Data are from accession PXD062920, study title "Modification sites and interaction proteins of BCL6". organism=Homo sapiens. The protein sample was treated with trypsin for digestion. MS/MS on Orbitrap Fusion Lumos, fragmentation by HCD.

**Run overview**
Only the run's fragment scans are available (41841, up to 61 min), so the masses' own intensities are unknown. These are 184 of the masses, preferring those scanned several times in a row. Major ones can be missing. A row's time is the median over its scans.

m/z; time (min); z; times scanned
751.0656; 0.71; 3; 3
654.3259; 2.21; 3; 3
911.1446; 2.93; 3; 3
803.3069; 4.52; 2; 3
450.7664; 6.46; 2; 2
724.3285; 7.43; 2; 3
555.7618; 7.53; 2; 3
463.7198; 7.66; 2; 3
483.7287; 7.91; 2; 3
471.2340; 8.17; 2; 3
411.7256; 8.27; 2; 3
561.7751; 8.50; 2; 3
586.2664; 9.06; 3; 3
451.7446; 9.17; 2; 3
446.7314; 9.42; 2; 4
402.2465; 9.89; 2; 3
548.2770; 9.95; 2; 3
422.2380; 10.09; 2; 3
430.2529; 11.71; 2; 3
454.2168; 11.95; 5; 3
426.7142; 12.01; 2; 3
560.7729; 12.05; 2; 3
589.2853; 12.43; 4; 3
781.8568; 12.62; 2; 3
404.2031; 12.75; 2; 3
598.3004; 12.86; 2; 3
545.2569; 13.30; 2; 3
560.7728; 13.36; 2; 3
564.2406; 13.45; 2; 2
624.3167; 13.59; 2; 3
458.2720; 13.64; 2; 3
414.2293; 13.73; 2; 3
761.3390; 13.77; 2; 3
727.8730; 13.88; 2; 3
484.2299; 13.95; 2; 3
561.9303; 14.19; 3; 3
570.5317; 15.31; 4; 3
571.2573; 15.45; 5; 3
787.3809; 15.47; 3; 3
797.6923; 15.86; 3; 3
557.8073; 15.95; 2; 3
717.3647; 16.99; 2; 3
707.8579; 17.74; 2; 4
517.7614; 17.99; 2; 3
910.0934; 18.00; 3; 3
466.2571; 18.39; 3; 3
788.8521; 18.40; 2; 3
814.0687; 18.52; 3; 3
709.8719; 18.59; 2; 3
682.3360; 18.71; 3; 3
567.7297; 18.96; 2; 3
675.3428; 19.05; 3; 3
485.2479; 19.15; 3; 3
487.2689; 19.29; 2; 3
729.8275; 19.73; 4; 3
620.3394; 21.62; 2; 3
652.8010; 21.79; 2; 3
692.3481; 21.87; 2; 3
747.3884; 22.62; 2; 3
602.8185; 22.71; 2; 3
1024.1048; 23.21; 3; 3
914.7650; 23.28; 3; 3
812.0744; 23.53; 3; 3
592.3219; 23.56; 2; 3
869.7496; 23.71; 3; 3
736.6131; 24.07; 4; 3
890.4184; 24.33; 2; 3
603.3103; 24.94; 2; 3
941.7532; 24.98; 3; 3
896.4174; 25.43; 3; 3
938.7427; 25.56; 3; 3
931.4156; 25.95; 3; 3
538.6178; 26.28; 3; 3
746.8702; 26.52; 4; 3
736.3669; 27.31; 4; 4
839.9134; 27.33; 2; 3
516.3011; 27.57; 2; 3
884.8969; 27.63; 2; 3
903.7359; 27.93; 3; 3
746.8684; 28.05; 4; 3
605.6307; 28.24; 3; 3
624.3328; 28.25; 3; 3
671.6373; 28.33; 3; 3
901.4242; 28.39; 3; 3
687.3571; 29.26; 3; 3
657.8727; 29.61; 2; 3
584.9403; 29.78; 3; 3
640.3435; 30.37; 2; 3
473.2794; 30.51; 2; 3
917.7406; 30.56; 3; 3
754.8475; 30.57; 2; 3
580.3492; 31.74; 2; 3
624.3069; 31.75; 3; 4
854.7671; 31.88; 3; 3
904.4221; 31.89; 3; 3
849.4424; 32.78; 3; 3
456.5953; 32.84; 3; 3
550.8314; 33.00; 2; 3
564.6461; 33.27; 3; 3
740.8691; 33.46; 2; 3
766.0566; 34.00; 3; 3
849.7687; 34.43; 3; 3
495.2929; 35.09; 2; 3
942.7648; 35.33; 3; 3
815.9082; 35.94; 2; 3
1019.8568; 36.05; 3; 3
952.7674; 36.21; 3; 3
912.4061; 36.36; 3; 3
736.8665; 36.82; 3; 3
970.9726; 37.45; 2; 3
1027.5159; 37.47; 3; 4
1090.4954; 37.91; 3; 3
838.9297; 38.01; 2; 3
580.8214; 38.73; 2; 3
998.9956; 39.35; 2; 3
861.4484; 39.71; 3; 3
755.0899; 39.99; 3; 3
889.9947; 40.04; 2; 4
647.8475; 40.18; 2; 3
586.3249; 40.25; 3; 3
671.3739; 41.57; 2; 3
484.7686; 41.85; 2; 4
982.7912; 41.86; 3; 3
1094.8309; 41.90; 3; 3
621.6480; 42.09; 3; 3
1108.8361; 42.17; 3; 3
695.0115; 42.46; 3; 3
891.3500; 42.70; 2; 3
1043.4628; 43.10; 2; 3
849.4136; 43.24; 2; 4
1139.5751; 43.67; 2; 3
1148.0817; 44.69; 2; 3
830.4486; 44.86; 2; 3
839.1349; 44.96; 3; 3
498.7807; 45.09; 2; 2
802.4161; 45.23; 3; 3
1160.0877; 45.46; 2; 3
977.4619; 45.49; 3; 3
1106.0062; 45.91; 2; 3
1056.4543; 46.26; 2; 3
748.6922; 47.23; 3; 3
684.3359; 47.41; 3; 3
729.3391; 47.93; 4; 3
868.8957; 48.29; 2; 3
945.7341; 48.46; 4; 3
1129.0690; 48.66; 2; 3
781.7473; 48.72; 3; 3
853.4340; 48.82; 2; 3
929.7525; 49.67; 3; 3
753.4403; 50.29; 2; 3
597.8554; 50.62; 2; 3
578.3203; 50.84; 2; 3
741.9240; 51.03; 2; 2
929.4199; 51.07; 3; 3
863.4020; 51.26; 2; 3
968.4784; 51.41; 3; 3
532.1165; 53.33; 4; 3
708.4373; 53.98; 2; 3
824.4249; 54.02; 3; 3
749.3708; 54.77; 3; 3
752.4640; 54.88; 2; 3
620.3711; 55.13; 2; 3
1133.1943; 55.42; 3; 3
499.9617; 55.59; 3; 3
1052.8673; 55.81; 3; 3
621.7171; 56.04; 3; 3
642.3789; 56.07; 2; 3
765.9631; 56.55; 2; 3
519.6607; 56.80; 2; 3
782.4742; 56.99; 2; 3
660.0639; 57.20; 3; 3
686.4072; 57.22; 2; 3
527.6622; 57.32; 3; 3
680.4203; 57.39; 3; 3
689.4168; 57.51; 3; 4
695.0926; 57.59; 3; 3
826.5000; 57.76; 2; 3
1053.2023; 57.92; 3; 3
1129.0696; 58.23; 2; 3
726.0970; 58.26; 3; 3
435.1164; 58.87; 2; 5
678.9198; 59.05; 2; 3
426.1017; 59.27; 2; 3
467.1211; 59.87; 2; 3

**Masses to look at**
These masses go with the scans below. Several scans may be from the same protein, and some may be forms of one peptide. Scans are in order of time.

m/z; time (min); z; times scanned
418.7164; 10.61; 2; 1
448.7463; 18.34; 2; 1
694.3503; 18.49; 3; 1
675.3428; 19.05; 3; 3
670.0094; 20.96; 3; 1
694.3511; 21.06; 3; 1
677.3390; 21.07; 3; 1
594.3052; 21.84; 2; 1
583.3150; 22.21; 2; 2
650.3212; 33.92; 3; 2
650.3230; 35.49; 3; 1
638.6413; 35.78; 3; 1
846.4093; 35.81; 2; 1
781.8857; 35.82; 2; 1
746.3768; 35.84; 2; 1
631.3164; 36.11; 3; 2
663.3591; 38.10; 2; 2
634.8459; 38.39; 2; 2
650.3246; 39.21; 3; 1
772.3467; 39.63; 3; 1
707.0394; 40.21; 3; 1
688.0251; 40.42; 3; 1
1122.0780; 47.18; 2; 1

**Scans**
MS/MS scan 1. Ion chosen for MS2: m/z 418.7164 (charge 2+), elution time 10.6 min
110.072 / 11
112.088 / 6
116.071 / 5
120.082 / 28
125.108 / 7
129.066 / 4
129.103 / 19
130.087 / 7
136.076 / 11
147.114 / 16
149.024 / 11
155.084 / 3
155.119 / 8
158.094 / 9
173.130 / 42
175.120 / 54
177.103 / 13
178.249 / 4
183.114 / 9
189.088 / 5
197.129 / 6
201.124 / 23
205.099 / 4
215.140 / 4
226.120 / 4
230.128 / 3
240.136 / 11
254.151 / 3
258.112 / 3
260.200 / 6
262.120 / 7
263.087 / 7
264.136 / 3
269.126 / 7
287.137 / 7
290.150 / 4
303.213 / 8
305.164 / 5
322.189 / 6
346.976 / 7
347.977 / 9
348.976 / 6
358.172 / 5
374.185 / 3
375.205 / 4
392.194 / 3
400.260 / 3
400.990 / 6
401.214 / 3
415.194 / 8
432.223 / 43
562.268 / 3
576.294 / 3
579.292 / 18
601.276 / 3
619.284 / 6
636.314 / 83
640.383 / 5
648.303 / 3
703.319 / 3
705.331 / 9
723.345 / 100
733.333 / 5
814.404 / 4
Call: LSGFGAER 99%
Protein: Acyl-CoA dehydrogenase family member 11 (ACAD11, Q709F0)
What each peak is:
112.088 → imm. R-NH3
120.082 → imm. F
129.066 → int. GA
158.094 → y(1)-NH3+
173.130 → a(2)+
175.120 → y(1)+
177.103 → int. GF-CO
183.114 → b(2)-H2O+
201.124 → b(2)+
205.099 → int. GF
240.136 → b(3)-H2O+
258.112 → int. GAE
262.120 → int. GFG
287.137 → y(2)-NH3+
290.150 → y(5)++
358.172 → y(3)-NH3+
375.205 → y(3)+
415.194 → y(4)-NH3+
432.223 → y(4)+
562.268 → y(5)-NH3+
579.292 → y(5)+
619.284 → y(6)-NH3+
636.314 → y(6)+
705.331 → y(7)-H2O+
723.345 → y(7)+

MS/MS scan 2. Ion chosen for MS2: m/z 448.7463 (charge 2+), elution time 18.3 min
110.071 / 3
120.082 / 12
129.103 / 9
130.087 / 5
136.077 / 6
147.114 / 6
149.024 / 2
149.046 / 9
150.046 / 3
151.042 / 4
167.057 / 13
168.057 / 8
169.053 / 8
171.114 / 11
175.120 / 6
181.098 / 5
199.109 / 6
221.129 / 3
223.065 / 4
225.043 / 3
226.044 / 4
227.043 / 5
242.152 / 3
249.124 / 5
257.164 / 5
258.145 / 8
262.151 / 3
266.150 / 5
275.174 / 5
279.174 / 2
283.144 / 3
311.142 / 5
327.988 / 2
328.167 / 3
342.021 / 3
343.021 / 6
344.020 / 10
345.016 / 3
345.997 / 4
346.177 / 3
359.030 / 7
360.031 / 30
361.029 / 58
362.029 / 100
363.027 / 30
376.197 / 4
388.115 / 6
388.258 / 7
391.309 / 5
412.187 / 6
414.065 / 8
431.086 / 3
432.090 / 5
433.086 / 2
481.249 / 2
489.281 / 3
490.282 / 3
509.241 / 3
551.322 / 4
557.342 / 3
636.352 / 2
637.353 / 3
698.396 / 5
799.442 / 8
Call: PTFYLQK 99%
Protein: Acyl-CoA dehydrogenase family member 11 (ACAD11, Q709F0)
What each peak is:
120.082 → imm. F
129.103 → y(1)-H2O+
130.087 → y(1)-NH3+
136.077 → imm. Y
147.114 → y(1)+
171.114 → a(2)+
181.098 → b(2)-H2O+
199.109 → b(2)+
257.164 → y(2)-H2O+
258.145 → y(2)-NH3+
275.174 → y(2)+
328.167 → b(3)-H2O+
346.177 → b(3)+
388.258 → y(3)+
481.249 → a(4)+
509.241 → b(4)+
551.322 → y(4)+
698.396 → y(5)+
799.442 → y(6)+

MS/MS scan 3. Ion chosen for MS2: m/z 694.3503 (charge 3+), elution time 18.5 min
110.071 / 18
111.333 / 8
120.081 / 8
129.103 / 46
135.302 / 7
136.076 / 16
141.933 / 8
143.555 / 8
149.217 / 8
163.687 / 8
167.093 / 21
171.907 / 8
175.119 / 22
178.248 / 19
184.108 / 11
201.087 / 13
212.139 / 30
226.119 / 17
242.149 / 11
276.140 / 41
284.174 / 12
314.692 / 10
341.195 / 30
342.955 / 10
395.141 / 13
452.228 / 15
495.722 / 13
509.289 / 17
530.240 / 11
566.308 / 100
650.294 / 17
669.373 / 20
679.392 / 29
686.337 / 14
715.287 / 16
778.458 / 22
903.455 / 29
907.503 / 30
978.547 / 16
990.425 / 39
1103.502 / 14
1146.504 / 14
Call: M(ox)KPGATGESDLAEVLPQH(cam)K 40%
Protein: Acyl-CoA dehydrogenase family member 11 (ACAD11, Q709F0), if the peptide is right
What each peak is:
110.071 → imm. H
129.103 → y(1)-H2O+
201.087 → int. AE
212.139 → b(2)-CH4SO+
226.119 → int. PQ
276.140 → b(2)+
341.195 → y(2)+
452.228 → y(3)-NH3+
495.722 → b(10)++
566.308 → y(4)+
679.392 → y(5)+
778.458 → y(6)+
903.455 → y(17)++
907.503 → y(7)+
978.547 → y(8)+
990.425 → b(10)+
1103.502 → b(11)+

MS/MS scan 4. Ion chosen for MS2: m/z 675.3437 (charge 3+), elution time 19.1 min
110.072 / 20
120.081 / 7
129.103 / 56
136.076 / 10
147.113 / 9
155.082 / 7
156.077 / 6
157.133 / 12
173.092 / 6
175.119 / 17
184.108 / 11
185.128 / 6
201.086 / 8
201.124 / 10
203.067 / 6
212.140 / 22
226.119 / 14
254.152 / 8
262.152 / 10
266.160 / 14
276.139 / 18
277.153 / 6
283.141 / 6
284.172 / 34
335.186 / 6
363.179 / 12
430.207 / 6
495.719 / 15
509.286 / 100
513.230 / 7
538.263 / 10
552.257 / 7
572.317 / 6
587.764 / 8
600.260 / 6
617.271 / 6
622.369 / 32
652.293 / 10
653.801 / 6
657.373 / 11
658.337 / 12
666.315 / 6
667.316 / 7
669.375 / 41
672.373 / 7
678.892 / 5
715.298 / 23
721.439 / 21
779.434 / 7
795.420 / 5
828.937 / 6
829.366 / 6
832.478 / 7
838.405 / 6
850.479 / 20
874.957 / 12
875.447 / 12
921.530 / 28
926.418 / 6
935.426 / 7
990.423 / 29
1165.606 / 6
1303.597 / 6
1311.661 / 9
Call: M(ox)KPGATGESDLAEVLPQHK 99%
Protein: Acyl-CoA dehydrogenase family member 11 (ACAD11, Q709F0)
What each peak is:
110.072 → imm. H
129.103 → y(1)-H2O+
147.113 → y(1)+
155.082 → int. PG
157.133 → int. LA-CO
173.092 → int. AT
185.128 → int. LA
201.086 → int. AE
203.067 → int. SD
212.140 → b(2)-CH4SO+
226.119 → int. PQ
266.160 → y(2)-H2O+
276.139 → b(2)+
284.172 → y(2)+
363.179 → int. PQH
495.719 → b(10)++
509.286 → y(4)+
513.230 → int. PGATGE
552.257 → b(11)++
622.369 → y(5)+
652.293 → b(13)++
721.439 → y(6)+
832.478 → y(7)-H2O+
850.479 → y(7)+
874.957 → y(17)++
921.530 → y(8)+
990.423 → b(10)+
1303.597 → b(13)+

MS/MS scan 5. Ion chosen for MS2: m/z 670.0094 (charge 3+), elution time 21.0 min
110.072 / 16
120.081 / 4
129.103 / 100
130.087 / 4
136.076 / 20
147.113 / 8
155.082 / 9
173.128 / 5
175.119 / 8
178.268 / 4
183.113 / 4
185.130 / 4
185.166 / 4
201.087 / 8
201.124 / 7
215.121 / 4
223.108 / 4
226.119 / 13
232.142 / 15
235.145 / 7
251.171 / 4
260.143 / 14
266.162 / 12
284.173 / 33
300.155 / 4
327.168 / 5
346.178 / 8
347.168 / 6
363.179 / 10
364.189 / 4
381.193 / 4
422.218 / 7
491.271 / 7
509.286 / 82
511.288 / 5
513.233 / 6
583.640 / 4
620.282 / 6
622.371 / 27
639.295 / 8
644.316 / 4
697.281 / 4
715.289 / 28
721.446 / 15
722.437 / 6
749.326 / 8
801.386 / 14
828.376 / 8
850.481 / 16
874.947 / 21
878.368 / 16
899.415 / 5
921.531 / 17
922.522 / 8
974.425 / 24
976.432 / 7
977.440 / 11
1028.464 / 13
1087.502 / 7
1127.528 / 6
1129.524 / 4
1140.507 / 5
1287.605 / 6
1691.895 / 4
Relative to scan 4, this peptide measures about 16.00 Da lighter. Recurring here: that scan's y(1)+, y(2)+, y(4)+, y(5)+, y(6)+, y(7)+, y(8)+ and y(17)++. Shifted by that mass: scan 4's b(2)+ to 260.143, b(10)+ to 974.425, b(13)+ to 1287.605.
Call: MKPGATGESDLAEVLPQHK 99%
Protein: Acyl-CoA dehydrogenase family member 11 (ACAD11, Q709F0)
What each peak is:
110.072 → imm. H
129.103 → y(1)-H2O+
130.087 → y(1)-NH3+
147.113 → y(1)+
226.119 → int. PGA
260.143 → b(2)+
266.162 → y(2)-H2O+
284.173 → y(2)+
300.155 → int. DLA
327.168 → int. PGAT
363.179 → int. PQH
491.271 → y(4)-H2O+
509.286 → y(4)+
513.233 → int. PGATGE
622.371 → y(5)+
721.446 → y(6)+
850.481 → y(7)+
874.947 → y(17)++
921.531 → y(8)+
974.425 → b(10)+
1087.502 → b(11)+
1287.605 → b(13)+

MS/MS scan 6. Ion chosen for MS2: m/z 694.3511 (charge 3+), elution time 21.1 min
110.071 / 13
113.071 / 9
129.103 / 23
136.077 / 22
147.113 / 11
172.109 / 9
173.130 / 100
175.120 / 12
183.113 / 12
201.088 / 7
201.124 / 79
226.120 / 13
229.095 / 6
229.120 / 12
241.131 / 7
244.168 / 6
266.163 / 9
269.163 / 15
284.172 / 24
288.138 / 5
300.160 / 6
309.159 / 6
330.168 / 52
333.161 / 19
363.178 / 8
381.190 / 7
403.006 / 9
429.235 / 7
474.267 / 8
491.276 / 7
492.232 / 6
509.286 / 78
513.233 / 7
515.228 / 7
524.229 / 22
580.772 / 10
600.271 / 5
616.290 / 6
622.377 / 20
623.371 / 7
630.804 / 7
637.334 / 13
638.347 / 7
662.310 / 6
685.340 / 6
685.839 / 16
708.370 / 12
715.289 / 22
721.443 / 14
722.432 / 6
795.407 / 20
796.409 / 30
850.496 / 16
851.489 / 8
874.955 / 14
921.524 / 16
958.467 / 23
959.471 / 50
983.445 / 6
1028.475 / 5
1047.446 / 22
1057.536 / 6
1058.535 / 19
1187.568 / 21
Call: (cam)-M(ox)KPGATGESDLAEVLPQHK 35%; else M(ox)K(cam)PGATGESDLAEVLPQHK 35%
Protein: Acyl-CoA dehydrogenase family member 11 (ACAD11, Q709F0), if the peptide is right
What each peak is (best match):
110.071 → imm. H
129.103 → y(1)-H2O+
147.113 → y(1)+
226.120 → int. PGA
266.163 → y(2)-H2O+
269.163 → b(2)-CH4SO+
284.172 → y(2)+
300.160 → int. DLA
330.168 → b(6)++
333.161 → b(2)+
363.178 → int. PQH
491.276 → y(4)-H2O+
509.286 → y(4)+
513.233 → int. PGATGE
515.228 → b(10)-H2O++
524.229 → b(10)++
580.772 → b(11)++
616.290 → b(12)++
622.377 → y(5)+
721.443 → y(6)+
850.496 → y(7)+
874.955 → y(17)++
921.524 → y(8)+
959.471 → b(18)-NH3++
983.445 → b(10)-CH4SO+
1047.446 → b(10)+

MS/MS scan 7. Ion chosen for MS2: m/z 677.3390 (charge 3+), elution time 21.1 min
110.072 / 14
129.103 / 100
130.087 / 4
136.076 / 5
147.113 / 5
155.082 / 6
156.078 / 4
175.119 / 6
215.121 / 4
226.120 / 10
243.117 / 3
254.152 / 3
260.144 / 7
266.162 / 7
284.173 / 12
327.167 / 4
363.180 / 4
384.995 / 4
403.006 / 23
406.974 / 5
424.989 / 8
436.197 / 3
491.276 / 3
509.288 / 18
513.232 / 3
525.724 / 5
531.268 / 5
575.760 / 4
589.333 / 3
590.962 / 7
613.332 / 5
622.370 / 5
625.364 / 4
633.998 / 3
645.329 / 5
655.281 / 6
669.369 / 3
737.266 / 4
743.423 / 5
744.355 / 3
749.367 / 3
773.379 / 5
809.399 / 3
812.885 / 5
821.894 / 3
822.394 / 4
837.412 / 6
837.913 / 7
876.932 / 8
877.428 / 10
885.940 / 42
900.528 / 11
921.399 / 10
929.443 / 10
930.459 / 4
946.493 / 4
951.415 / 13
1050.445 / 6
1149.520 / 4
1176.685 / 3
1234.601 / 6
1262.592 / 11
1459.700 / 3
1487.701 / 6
Call: MKPGATGESDLAEVLPQHK and a sodium ion in place of a proton (+21.982 Da), position not fixed by the fragments 40%
Protein: Acyl-CoA dehydrogenase family member 11 (ACAD11, Q709F0), if the peptide is right
What each peak is:
110.072 → imm. H
129.103 → y(1)-H2O+
130.087 → y(1)-NH3+
147.113 → y(1)+
226.120 → int. PGA
243.117 → b(2)-NH3+
260.144 → b(2)+
266.162 → y(2)-H2O+
284.173 → y(2)+
327.167 → int. PGAT
363.180 → int. PQH
491.276 → y(4)-H2O+
509.288 → y(4)+
513.232 → int. PGATGE
590.962 → y(17)+++
622.370 → y(5)+
773.379 → y(14)++
837.412 → y(16)++
837.913 → y(16)++ iso1
876.932 → y(17)-H2O++
877.428 → y(17)-NH3++
885.940 → y(17)++

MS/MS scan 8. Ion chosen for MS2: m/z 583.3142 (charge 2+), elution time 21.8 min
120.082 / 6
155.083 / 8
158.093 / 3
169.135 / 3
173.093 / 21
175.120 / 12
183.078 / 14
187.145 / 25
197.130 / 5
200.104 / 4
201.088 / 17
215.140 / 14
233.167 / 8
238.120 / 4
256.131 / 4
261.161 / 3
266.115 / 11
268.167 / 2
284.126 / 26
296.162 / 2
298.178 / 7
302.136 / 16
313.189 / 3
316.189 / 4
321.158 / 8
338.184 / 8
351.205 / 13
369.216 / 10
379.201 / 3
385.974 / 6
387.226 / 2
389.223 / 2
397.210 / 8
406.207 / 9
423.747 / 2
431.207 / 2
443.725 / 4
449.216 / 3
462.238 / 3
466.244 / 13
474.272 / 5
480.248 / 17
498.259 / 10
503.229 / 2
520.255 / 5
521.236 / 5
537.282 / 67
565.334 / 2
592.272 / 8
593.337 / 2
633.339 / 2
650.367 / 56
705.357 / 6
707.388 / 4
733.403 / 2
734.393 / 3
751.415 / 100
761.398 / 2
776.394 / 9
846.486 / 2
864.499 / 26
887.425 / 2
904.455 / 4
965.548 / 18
Call: EATLTIAQYR 99%
Protein: Acyl-CoA dehydrogenase family member 11 (ACAD11, Q709F0)
What each peak is:
158.093 → y(1)-NH3+
173.093 → a(2)+
175.120 → y(1)+
183.078 → b(2)-H2O+
187.145 → int. TL-CO
197.130 → int. TL-H2O
200.104 → int. AQ
201.088 → b(2)+
215.140 → int. TL
284.126 → b(3)-H2O+
298.178 → int. TLT-H2O
302.136 → b(3)+
313.189 → int. IAQ
316.189 → int. TLT
321.158 → y(2)-NH3+
338.184 → y(2)+
387.226 → int. ATLT
397.210 → b(4)-H2O+
423.747 → y(7)-H2O++
449.216 → y(3)-NH3+
466.244 → y(3)+
474.272 → y(8)-H2O++
498.259 → b(5)-H2O+
520.255 → y(4)-NH3+
537.282 → y(4)+
633.339 → y(5)-NH3+
650.367 → y(5)+
733.403 → y(6)-H2O+
734.393 → y(6)-NH3+
751.415 → y(6)+
846.486 → y(7)-H2O+
864.499 → y(7)+
965.548 → y(8)+

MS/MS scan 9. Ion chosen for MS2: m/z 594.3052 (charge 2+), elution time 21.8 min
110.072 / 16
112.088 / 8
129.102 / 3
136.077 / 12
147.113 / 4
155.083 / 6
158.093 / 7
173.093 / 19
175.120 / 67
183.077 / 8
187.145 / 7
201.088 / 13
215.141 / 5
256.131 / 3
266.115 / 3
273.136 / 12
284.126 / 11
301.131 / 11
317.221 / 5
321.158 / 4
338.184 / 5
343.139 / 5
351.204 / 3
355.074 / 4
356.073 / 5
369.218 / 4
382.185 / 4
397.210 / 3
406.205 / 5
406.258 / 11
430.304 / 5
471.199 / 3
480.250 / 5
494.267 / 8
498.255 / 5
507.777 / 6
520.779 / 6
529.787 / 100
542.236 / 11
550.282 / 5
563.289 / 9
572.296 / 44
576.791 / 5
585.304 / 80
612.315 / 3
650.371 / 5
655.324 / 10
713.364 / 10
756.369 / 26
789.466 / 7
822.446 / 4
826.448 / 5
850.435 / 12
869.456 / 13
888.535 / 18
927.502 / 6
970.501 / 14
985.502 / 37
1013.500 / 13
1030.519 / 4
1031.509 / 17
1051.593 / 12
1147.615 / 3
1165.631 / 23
Call: no confident match

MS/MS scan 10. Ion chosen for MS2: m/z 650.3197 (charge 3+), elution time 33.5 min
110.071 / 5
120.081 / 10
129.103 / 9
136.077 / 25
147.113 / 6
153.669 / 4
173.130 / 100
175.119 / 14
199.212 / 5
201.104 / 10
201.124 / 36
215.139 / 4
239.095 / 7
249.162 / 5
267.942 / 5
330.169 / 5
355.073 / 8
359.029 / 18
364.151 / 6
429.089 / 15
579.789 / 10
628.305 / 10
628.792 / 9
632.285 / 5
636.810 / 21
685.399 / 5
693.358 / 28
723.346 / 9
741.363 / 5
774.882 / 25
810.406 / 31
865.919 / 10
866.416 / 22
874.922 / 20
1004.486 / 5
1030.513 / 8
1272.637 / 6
Call: SLEAYLNQH(cam)LSGFGAER 70%
Protein: Acyl-CoA dehydrogenase family member 11 (ACAD11, Q709F0), if the peptide is right
What each peak is:
110.071 → imm. H
120.081 → imm. F
136.077 → imm. Y
173.130 → a(2)+
175.119 → y(1)+
201.124 → b(2)+
330.169 → b(3)+
364.151 → int. EAY
579.789 → y(10)++
628.305 → y(11)-NH3++
636.810 → y(11)++
693.358 → y(12)++
723.346 → y(7)+
774.882 → y(13)++
810.406 → y(14)++
865.919 → y(15)-H2O++
866.416 → y(15)-NH3++
874.922 → y(15)++
1030.513 → y(9)+

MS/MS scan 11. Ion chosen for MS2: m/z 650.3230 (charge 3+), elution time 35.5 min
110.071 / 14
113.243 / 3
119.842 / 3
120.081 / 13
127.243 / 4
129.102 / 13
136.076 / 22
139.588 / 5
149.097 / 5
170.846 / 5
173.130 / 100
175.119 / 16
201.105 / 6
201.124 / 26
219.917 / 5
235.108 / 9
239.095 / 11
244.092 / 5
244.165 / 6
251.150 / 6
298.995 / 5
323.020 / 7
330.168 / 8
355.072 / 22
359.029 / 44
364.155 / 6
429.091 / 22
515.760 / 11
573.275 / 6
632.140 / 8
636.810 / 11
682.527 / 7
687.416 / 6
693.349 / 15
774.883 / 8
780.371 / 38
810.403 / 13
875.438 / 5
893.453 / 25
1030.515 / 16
Call: SLEAYLNQHLSGFGAE(cam)R 65%
Protein: Acyl-CoA dehydrogenase family member 11 (ACAD11, Q709F0), if the peptide is right
What each peak is:
110.071 → imm. H
120.081 → imm. F
136.076 → imm. Y
173.130 → a(2)+
175.119 → y(1)+
201.124 → b(2)+
235.108 → int. AY
251.150 → int. HL
330.168 → b(3)+
515.760 → y(9)++
636.810 → y(11)++
693.349 → y(12)++
774.883 → y(13)++
780.371 → y(7)+
810.403 → y(14)++
875.438 → y(8)-H2O+
893.453 → y(8)+
1030.515 → y(9)+

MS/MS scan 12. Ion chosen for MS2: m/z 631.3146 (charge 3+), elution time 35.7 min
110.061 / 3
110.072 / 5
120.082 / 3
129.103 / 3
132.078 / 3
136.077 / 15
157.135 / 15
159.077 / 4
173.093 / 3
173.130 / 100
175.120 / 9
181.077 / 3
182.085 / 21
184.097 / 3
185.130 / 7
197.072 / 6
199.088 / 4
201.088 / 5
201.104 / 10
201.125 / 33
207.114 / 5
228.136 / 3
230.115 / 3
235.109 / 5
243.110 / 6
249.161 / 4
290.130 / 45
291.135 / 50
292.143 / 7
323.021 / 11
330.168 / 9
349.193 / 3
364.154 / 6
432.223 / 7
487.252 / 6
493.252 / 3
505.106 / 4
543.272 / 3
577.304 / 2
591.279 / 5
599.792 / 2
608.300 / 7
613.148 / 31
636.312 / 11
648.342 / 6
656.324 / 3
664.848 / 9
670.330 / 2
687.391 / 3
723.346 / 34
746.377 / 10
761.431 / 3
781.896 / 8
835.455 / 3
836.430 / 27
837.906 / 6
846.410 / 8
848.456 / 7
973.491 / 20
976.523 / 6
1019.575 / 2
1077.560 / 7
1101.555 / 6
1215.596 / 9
Against scan 1, the neutral mass is about 1055.50 Da heavier. Shared peaks include scan 1's y(1)+, y(4)+, y(6)+ and y(7)+.
Call: SLEAYLNQHLSGFGAER 99%
Protein: Acyl-CoA dehydrogenase family member 11 (ACAD11, Q709F0)
What each peak is:
110.072 → imm. H
120.082 → imm. F
136.077 → imm. Y
173.093 → int. EA-CO
173.130 → a(2)+
175.120 → y(1)+
201.088 → int. EA
201.125 → b(2)+
207.114 → int. AY-CO
228.136 → int. LN
235.109 → int. AY
243.110 → int. NQ
330.168 → b(3)+
364.154 → int. EAY
432.223 → y(4)+
487.252 → y(9)++
493.252 → int. LNQH
599.792 → y(11)-NH3++
608.300 → y(11)++
636.312 → y(6)+
656.324 → y(12)-NH3++
664.848 → y(12)++
723.346 → y(7)+
746.377 → y(13)++
781.896 → y(14)++
836.430 → y(8)+
837.906 → y(15)-NH3++
846.410 → y(15)++
973.491 → y(9)+
1101.555 → y(10)+
1215.596 → y(11)+
Likely co-fragmented peptide: AITGASLADIMAK, charge 2, m/z 631.34; its peaks: b(2)+ 185.130, y(3)+ 349.193, y(5)+ 577.304, y(6)+ 648.342, y(7)+ 761.431, y(8)+ 848.456, y(10)+ 976.523

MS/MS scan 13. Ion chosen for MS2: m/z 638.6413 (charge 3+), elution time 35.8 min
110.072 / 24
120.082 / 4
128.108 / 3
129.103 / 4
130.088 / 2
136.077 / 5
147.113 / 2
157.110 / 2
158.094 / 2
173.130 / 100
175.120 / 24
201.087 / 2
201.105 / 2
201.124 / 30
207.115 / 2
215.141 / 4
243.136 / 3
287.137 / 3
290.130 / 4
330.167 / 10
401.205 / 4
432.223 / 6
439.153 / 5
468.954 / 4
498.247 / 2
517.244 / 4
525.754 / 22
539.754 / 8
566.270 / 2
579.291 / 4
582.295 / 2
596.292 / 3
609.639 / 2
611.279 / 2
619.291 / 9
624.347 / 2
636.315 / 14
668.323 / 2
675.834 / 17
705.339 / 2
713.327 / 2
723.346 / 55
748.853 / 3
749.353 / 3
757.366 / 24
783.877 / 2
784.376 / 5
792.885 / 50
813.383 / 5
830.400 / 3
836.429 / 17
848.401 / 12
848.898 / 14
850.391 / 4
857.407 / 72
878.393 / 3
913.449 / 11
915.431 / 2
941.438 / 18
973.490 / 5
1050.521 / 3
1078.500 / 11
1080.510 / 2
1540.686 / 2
Call: no reliable match

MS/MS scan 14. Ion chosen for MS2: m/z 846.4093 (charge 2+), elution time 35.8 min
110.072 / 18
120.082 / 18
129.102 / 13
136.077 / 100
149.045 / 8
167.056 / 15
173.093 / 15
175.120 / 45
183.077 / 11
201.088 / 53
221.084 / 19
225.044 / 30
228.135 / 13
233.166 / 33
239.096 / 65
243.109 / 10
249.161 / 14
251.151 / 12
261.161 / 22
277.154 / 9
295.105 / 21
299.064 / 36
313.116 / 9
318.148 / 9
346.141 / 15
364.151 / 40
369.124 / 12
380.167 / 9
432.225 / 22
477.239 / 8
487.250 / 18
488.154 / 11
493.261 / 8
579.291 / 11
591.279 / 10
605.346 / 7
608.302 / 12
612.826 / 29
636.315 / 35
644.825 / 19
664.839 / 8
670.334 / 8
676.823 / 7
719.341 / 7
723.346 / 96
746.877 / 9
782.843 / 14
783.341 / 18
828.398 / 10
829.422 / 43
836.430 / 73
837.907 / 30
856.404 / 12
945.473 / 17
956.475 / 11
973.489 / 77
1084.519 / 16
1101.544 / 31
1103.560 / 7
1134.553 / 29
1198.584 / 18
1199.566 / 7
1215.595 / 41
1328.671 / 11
Compared with scan 12, the neutral mass is about 200.12 Da lighter. The peaks in common include that scan's y(7)+, y(8)+, y(9)+, y(9)++, y(10)+, y(11)+, y(11)++ and y(12)++.
Call: EAYLNQHLSGFGAER 99%
Protein: Acyl-CoA dehydrogenase family member 11 (ACAD11, Q709F0)
What each peak is:
110.072 → imm. H
120.082 → imm. F
136.077 → imm. Y
173.093 → a(2)+
175.120 → y(1)+
183.077 → b(2)-H2O+
201.088 → b(2)+
228.135 → int. LN
243.109 → int. NQ
249.161 → int. YL-CO
251.151 → int. HL
277.154 → int. YL
346.141 → b(3)-H2O+
364.151 → b(3)+
380.167 → int. NQH
432.225 → y(4)+
477.239 → b(4)+
487.250 → y(9)++
579.291 → y(5)+
591.279 → b(5)+
608.302 → y(11)++
636.315 → y(6)+
664.839 → y(12)++
719.341 → b(6)+
723.346 → y(7)+
836.430 → y(8)+
837.907 → precursor-NH3++
856.404 → b(7)+
956.475 → y(9)-NH3+
973.489 → y(9)+
1084.519 → y(10)-NH3+
1101.544 → y(10)+
1198.584 → y(11)-NH3+
1215.595 → y(11)+
1328.671 → y(12)+

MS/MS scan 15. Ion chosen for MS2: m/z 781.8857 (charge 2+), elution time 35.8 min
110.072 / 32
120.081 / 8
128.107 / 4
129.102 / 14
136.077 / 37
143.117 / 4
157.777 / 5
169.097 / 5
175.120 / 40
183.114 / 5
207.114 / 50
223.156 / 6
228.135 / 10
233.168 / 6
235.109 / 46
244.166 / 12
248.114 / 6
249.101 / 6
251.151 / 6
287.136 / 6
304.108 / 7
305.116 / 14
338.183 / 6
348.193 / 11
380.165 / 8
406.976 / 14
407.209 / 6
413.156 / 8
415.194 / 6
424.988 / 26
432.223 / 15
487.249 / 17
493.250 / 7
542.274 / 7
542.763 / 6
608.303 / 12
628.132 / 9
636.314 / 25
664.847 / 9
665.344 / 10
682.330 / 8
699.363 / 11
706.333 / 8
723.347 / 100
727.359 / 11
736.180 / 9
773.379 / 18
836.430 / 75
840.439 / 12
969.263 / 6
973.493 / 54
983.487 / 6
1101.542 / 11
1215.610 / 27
Compared with scan 14, the neutral mass is about 129.05 Da lighter. Shared peaks include that scan's y(6)+, y(7)+, y(8)+, y(9)+, y(9)++, y(10)+, y(11)++ and y(12)++. Moved by the same mass: scan 14's b(3)+ to 235.109 (b(2)+ here), b(4)+ to 348.193 (b(3)+ here), b(7)+ to 727.359 (b(6)+ here).
Call: AYLNQHLSGFGAER 99%
Protein: Acyl-CoA dehydrogenase family member 11 (ACAD11, Q709F0)
What each peak is:
110.072 → imm. H
120.081 → imm. F
136.077 → imm. Y
175.120 → y(1)+
207.114 → a(2)+
223.156 → int. HL-CO
228.135 → int. LN
235.109 → b(2)+
251.151 → int. HL
287.136 → y(2)-NH3+
338.183 → int. HLS
348.193 → b(3)+
415.194 → y(4)-NH3+
432.223 → y(4)+
487.249 → y(9)++
542.274 → y(10)-H2O++
542.763 → y(10)-NH3++
608.303 → y(11)++
636.314 → y(6)+
664.847 → y(12)++
665.344 → y(12)++ iso1
699.363 → a(6)+
723.347 → y(7)+
727.359 → b(6)+
773.379 → precursor-NH3++
836.430 → y(8)+
840.439 → b(7)+
973.493 → y(9)+
1101.542 → y(10)+

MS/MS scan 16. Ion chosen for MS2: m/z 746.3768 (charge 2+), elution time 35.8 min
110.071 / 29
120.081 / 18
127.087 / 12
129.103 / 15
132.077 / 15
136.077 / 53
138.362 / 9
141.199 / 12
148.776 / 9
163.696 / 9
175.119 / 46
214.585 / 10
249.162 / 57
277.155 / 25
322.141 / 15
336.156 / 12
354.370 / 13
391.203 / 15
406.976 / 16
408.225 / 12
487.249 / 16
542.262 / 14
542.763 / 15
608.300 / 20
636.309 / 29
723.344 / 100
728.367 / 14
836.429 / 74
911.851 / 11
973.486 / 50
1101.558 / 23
Against scan 15, the neutral mass is about 71.02 Da lighter. The peaks in common include scan 15's y(1)+, y(6)+, y(7)+, y(8)+, y(9)+, y(9)++, y(10)+ and y(11)++.
Call: YLNQHLSGFGAER 90%
Protein: Acyl-CoA dehydrogenase family member 11 (ACAD11, Q709F0)
What each peak is:
110.071 → imm. H
120.081 → imm. F
136.077 → imm. Y
175.119 → y(1)+
249.162 → a(2)+
277.155 → b(2)+
391.203 → b(3)+
487.249 → y(9)++
542.262 → y(10)-H2O++
542.763 → y(10)-NH3++
608.300 → y(11)++
636.309 → y(6)+
723.344 → y(7)+
836.429 → y(8)+
973.486 → y(9)+
1101.558 → y(10)+

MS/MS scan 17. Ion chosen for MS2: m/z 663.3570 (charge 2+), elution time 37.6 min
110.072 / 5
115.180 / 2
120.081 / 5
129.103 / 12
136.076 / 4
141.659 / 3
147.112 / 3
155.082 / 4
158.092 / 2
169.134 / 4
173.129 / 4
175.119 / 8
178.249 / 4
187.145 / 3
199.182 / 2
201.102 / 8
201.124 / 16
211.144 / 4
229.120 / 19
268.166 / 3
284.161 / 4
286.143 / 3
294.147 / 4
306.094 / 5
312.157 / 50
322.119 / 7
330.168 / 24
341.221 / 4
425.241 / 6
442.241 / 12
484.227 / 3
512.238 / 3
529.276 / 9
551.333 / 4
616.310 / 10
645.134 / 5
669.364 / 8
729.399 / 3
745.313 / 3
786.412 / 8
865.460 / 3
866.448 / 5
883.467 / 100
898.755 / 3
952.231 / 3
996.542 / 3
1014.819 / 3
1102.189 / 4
Call: DLTIPGLSPAE(cam)R 70%
Protein: Acyl-CoA dehydrogenase family member 11 (ACAD11, Q709F0), if the peptide is right
What each peak is:
155.082 → int. PG
158.092 → y(1)-NH3+
175.119 → y(1)+
201.124 → a(2)+
211.144 → int. IP
229.120 → b(2)+
268.166 → int. IPG
312.157 → b(3)-H2O+
330.168 → b(3)+
425.241 → b(4)-H2O+
442.241 → y(8)++
512.238 → y(4)-NH3+
529.276 → y(4)+
616.310 → y(5)+
729.399 → y(6)+
786.412 → y(7)+
865.460 → y(8)-H2O+
866.448 → y(8)-NH3+
883.467 → y(8)+
996.542 → y(9)+

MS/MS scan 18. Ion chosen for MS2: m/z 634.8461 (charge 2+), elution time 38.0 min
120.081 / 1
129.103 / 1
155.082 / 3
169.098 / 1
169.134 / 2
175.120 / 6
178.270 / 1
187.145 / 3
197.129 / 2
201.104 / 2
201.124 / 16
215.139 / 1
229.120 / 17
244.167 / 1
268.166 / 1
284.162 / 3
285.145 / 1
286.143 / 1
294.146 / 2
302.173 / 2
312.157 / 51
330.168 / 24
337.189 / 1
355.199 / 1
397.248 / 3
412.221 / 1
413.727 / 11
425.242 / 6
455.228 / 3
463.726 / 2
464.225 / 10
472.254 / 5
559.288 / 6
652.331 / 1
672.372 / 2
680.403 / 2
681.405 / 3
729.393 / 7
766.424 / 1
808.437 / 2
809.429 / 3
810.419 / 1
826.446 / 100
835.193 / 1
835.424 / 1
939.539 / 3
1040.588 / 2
Call: DLTIPGLSPAER 99%
Protein: Acyl-CoA dehydrogenase family member 11 (ACAD11, Q709F0)
What each peak is:
155.082 → int. PG
169.098 → int. PA
175.120 → y(1)+
187.145 → int. LT-CO
197.129 → int. LT-H2O
201.124 → a(2)+
215.139 → int. LT
229.120 → b(2)+
268.166 → int. IPG
302.173 → a(3)+
312.157 → b(3)-H2O+
330.168 → b(3)+
355.199 → int. PGLS
413.727 → y(8)++
425.242 → b(4)-H2O+
455.228 → y(4)-NH3+
472.254 → y(4)+
559.288 → y(5)+
672.372 → y(6)+
729.393 → y(7)+
808.437 → y(8)-H2O+
826.446 → y(8)+
939.539 → y(9)+
1040.588 → y(10)+

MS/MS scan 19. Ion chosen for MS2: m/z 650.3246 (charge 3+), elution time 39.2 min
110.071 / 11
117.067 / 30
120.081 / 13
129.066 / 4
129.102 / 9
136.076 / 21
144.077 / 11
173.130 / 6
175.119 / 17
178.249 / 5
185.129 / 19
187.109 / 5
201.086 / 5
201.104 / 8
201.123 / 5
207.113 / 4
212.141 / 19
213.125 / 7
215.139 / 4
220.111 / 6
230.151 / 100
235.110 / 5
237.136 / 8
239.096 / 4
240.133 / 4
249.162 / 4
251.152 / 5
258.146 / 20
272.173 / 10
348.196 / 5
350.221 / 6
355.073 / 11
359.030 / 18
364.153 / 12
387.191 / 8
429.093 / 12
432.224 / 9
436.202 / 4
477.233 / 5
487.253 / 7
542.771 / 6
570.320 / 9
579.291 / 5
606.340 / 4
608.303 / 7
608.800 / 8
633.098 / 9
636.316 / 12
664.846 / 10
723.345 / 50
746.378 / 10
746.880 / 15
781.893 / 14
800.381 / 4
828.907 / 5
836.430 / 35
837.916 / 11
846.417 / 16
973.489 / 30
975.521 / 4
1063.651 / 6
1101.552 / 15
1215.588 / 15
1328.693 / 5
Against scan 12, this peptide measures about 57.03 Da heavier. The peaks in common include scan 12's y(9)++, y(10)+, y(11)+, y(11)++, y(12)++, y(13)++, y(14)++ and y(15)++. Shifted by that mass: scan 12's b(3)+ to 387.191.
Call: (cam)-SLEAYLNQHLSGFGAER 65%
Protein: Acyl-CoA dehydrogenase family member 11 (ACAD11, Q709F0), if the peptide is right
What each peak is:
110.071 → imm. H
117.067 → a(1)+
120.081 → imm. F
129.066 → int. GA
136.076 → imm. Y
173.130 → int. LS-CO
175.119 → y(1)+
201.123 → int. LS
207.113 → int. AY-CO
230.151 → a(2)+
235.110 → int. AY
240.133 → b(2)-H2O+
251.152 → int. HL
258.146 → b(2)+
348.196 → int. AYL
364.153 → int. EAY
387.191 → b(3)+
432.224 → y(4)+
487.253 → y(9)++
542.771 → y(10)-NH3++
579.291 → y(5)+
608.303 → y(11)++
608.800 → y(11)++ iso1
636.316 → y(6)+
664.846 → y(12)++
723.345 → y(7)+
746.378 → y(13)++
746.880 → y(13)++ iso1
781.893 → y(14)++
836.430 → y(8)+
837.916 → y(15)-NH3++
846.417 → y(15)++
973.489 → y(9)+
1101.552 → y(10)+
1215.588 → y(11)+
1328.693 → y(12)+

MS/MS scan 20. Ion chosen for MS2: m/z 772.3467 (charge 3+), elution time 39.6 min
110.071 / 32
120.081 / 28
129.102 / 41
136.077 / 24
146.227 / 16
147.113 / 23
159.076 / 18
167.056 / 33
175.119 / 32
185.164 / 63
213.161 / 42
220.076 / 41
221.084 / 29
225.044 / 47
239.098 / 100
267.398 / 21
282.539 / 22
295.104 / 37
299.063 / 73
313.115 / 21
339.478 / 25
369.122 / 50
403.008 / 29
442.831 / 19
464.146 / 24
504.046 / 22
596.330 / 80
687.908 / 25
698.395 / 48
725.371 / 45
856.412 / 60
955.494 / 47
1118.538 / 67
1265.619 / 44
Call: C(cam)SDTSVIGTEFYVMEHVQGR 90%
Protein: Acyl-CoA dehydrogenase family member 11 (ACAD11, Q709F0)
What each peak is:
110.071 → imm. H
120.081 → imm. F
136.077 → imm. Y
175.119 → y(1)+
220.076 → a(2)+
464.146 → b(4)+
596.330 → y(5)+
725.371 → y(6)+
856.412 → y(7)+
955.494 → y(8)+
1118.538 → y(9)+
1265.619 → y(10)+

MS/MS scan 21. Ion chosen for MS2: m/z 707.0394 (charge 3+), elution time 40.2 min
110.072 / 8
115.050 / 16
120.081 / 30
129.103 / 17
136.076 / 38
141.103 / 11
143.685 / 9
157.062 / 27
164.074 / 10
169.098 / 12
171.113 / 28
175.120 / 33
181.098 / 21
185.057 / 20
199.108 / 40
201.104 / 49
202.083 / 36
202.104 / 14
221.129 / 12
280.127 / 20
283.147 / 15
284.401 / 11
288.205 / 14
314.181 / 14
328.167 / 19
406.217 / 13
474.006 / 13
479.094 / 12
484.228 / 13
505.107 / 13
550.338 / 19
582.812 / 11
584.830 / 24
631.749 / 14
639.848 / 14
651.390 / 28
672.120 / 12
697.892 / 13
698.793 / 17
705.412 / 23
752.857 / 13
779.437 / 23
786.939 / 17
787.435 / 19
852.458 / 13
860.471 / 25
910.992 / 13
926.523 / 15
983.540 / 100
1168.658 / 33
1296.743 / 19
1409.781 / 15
Call: SNPTFYLQK(cam)GFQTYVLR 90%
Protein: Acyl-CoA dehydrogenase family member 11 (ACAD11, Q709F0)
What each peak is:
120.081 → imm. F
136.076 → imm. Y
171.113 → int. PT-CO
175.120 → y(1)+
181.098 → int. PT-H2O
185.057 → b(2)-NH3+
199.108 → int. PT
202.083 → b(2)+
288.205 → y(2)+
550.338 → y(4)+
584.830 → y(9)++
639.848 → y(10)-H2O++
651.390 → y(5)+
705.412 → y(11)++
779.437 → y(6)+
786.939 → y(12)++
787.435 → y(12)++ iso1
860.471 → y(13)++
910.992 → y(14)++
926.523 → y(7)+
983.540 → y(8)+
1168.658 → y(9)+
1409.781 → y(11)+

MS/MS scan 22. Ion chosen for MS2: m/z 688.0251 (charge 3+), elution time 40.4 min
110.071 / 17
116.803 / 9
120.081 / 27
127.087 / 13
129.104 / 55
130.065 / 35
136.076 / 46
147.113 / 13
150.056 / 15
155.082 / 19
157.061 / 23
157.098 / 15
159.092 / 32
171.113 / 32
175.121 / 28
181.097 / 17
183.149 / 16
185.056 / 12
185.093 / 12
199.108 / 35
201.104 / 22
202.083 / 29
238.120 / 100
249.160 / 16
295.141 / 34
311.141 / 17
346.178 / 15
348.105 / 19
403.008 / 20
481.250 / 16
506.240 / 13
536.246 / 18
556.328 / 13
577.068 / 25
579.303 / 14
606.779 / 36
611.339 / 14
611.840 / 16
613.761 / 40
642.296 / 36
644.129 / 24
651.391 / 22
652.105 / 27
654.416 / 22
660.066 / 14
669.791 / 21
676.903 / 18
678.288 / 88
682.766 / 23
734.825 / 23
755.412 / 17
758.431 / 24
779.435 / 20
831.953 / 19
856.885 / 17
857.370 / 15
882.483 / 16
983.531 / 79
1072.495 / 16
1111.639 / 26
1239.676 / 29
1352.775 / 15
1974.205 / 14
Against scan 21, this peptide measures about 57.04 Da lighter. Recurring here: scan 21's b(2)+, y(1)+, y(5)+, y(6)+ and y(8)+. Shifted by that mass, divided by the ion's charge: scan 21's y(9)+ to 1111.639, y(11)++ to 676.903, y(12)++ to 758.431, y(13)++ to 831.953, y(14)++ to 882.483.
Call: SNPTFYLQKGFQTYVLR 90%
Protein: Acyl-CoA dehydrogenase family member 11 (ACAD11, Q709F0)
What each peak is:
120.081 → imm. F
136.076 → imm. Y
175.121 → y(1)+
185.056 → b(2)-NH3+
202.083 → b(2)+
346.178 → int. PTF
556.328 → y(9)++
611.339 → y(10)-H2O++
611.840 → y(10)-NH3++
651.391 → y(5)+
676.903 → y(11)++
758.431 → y(12)++
779.435 → y(6)+
831.953 → y(13)++
882.483 → y(14)++
983.531 → y(8)+
1111.639 → y(9)+
1239.676 → y(10)+
1352.775 → y(11)+

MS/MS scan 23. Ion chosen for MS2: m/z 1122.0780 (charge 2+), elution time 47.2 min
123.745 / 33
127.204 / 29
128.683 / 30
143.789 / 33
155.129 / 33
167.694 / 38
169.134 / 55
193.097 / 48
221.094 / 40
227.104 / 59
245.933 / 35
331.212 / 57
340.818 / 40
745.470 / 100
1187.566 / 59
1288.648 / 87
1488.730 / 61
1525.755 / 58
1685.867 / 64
Call: unidentified

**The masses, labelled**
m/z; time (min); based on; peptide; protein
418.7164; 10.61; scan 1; LSGFGAER; ACAD11
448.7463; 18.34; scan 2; PTFYLQK; ACAD11
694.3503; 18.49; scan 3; M(ox)KPGATGESDLAEVLPQH(cam)K (only a guess); ACAD11, if the peptide is right
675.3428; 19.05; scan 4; M(ox)KPGATGESDLAEVLPQHK; ACAD11
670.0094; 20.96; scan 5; MKPGATGESDLAEVLPQHK; ACAD11
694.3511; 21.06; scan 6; (cam)-M(ox)KPGATGESDLAEVLPQHK (only a guess); ACAD11, if the peptide is right
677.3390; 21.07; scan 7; MKPGATGESDLAEVLPQHK + a sodium ion in place of a proton (+21.982 Da) (site open) (only a guess); ACAD11, if the peptide is right
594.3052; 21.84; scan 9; unknown; -
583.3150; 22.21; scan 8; EATLTIAQYR; ACAD11
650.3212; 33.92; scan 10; SLEAYLNQH(cam)LSGFGAER (uncertain); ACAD11, if the peptide is right
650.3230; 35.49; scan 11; SLEAYLNQHLSGFGAE(cam)R (uncertain); ACAD11, if the peptide is right
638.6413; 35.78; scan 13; unknown; -
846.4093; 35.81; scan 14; EAYLNQHLSGFGAER; ACAD11
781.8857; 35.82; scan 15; AYLNQHLSGFGAER; ACAD11
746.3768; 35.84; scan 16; YLNQHLSGFGAER; ACAD11
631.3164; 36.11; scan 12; SLEAYLNQHLSGFGAER; ACAD11
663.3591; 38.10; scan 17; DLTIPGLSPAE(cam)R (uncertain); ACAD11, if the peptide is right
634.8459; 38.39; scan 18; DLTIPGLSPAER; ACAD11
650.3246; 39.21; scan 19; (cam)-SLEAYLNQHLSGFGAER (uncertain); ACAD11, if the peptide is right
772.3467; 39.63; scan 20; C(cam)SDTSVIGTEFYVMEHVQGR; ACAD11
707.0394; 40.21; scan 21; SNPTFYLQK(cam)GFQTYVLR; ACAD11
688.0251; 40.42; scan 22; SNPTFYLQKGFQTYVLR; ACAD11
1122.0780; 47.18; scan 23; unknown; -

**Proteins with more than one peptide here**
- Scans 1, 2, 4, 5, 8, 12, 14, 15, 16, 18, 20, 21 and 22: 11 peptides of Acyl-CoA dehydrogenase family member 11 (ACAD11, Q709F0). These scans cover residues 1-19, 24-50, 54-70, 108-127 and 131-142 of its 780 residues. Scans 3, 6, 7, 10, 11, 17 and 19 may belong here too.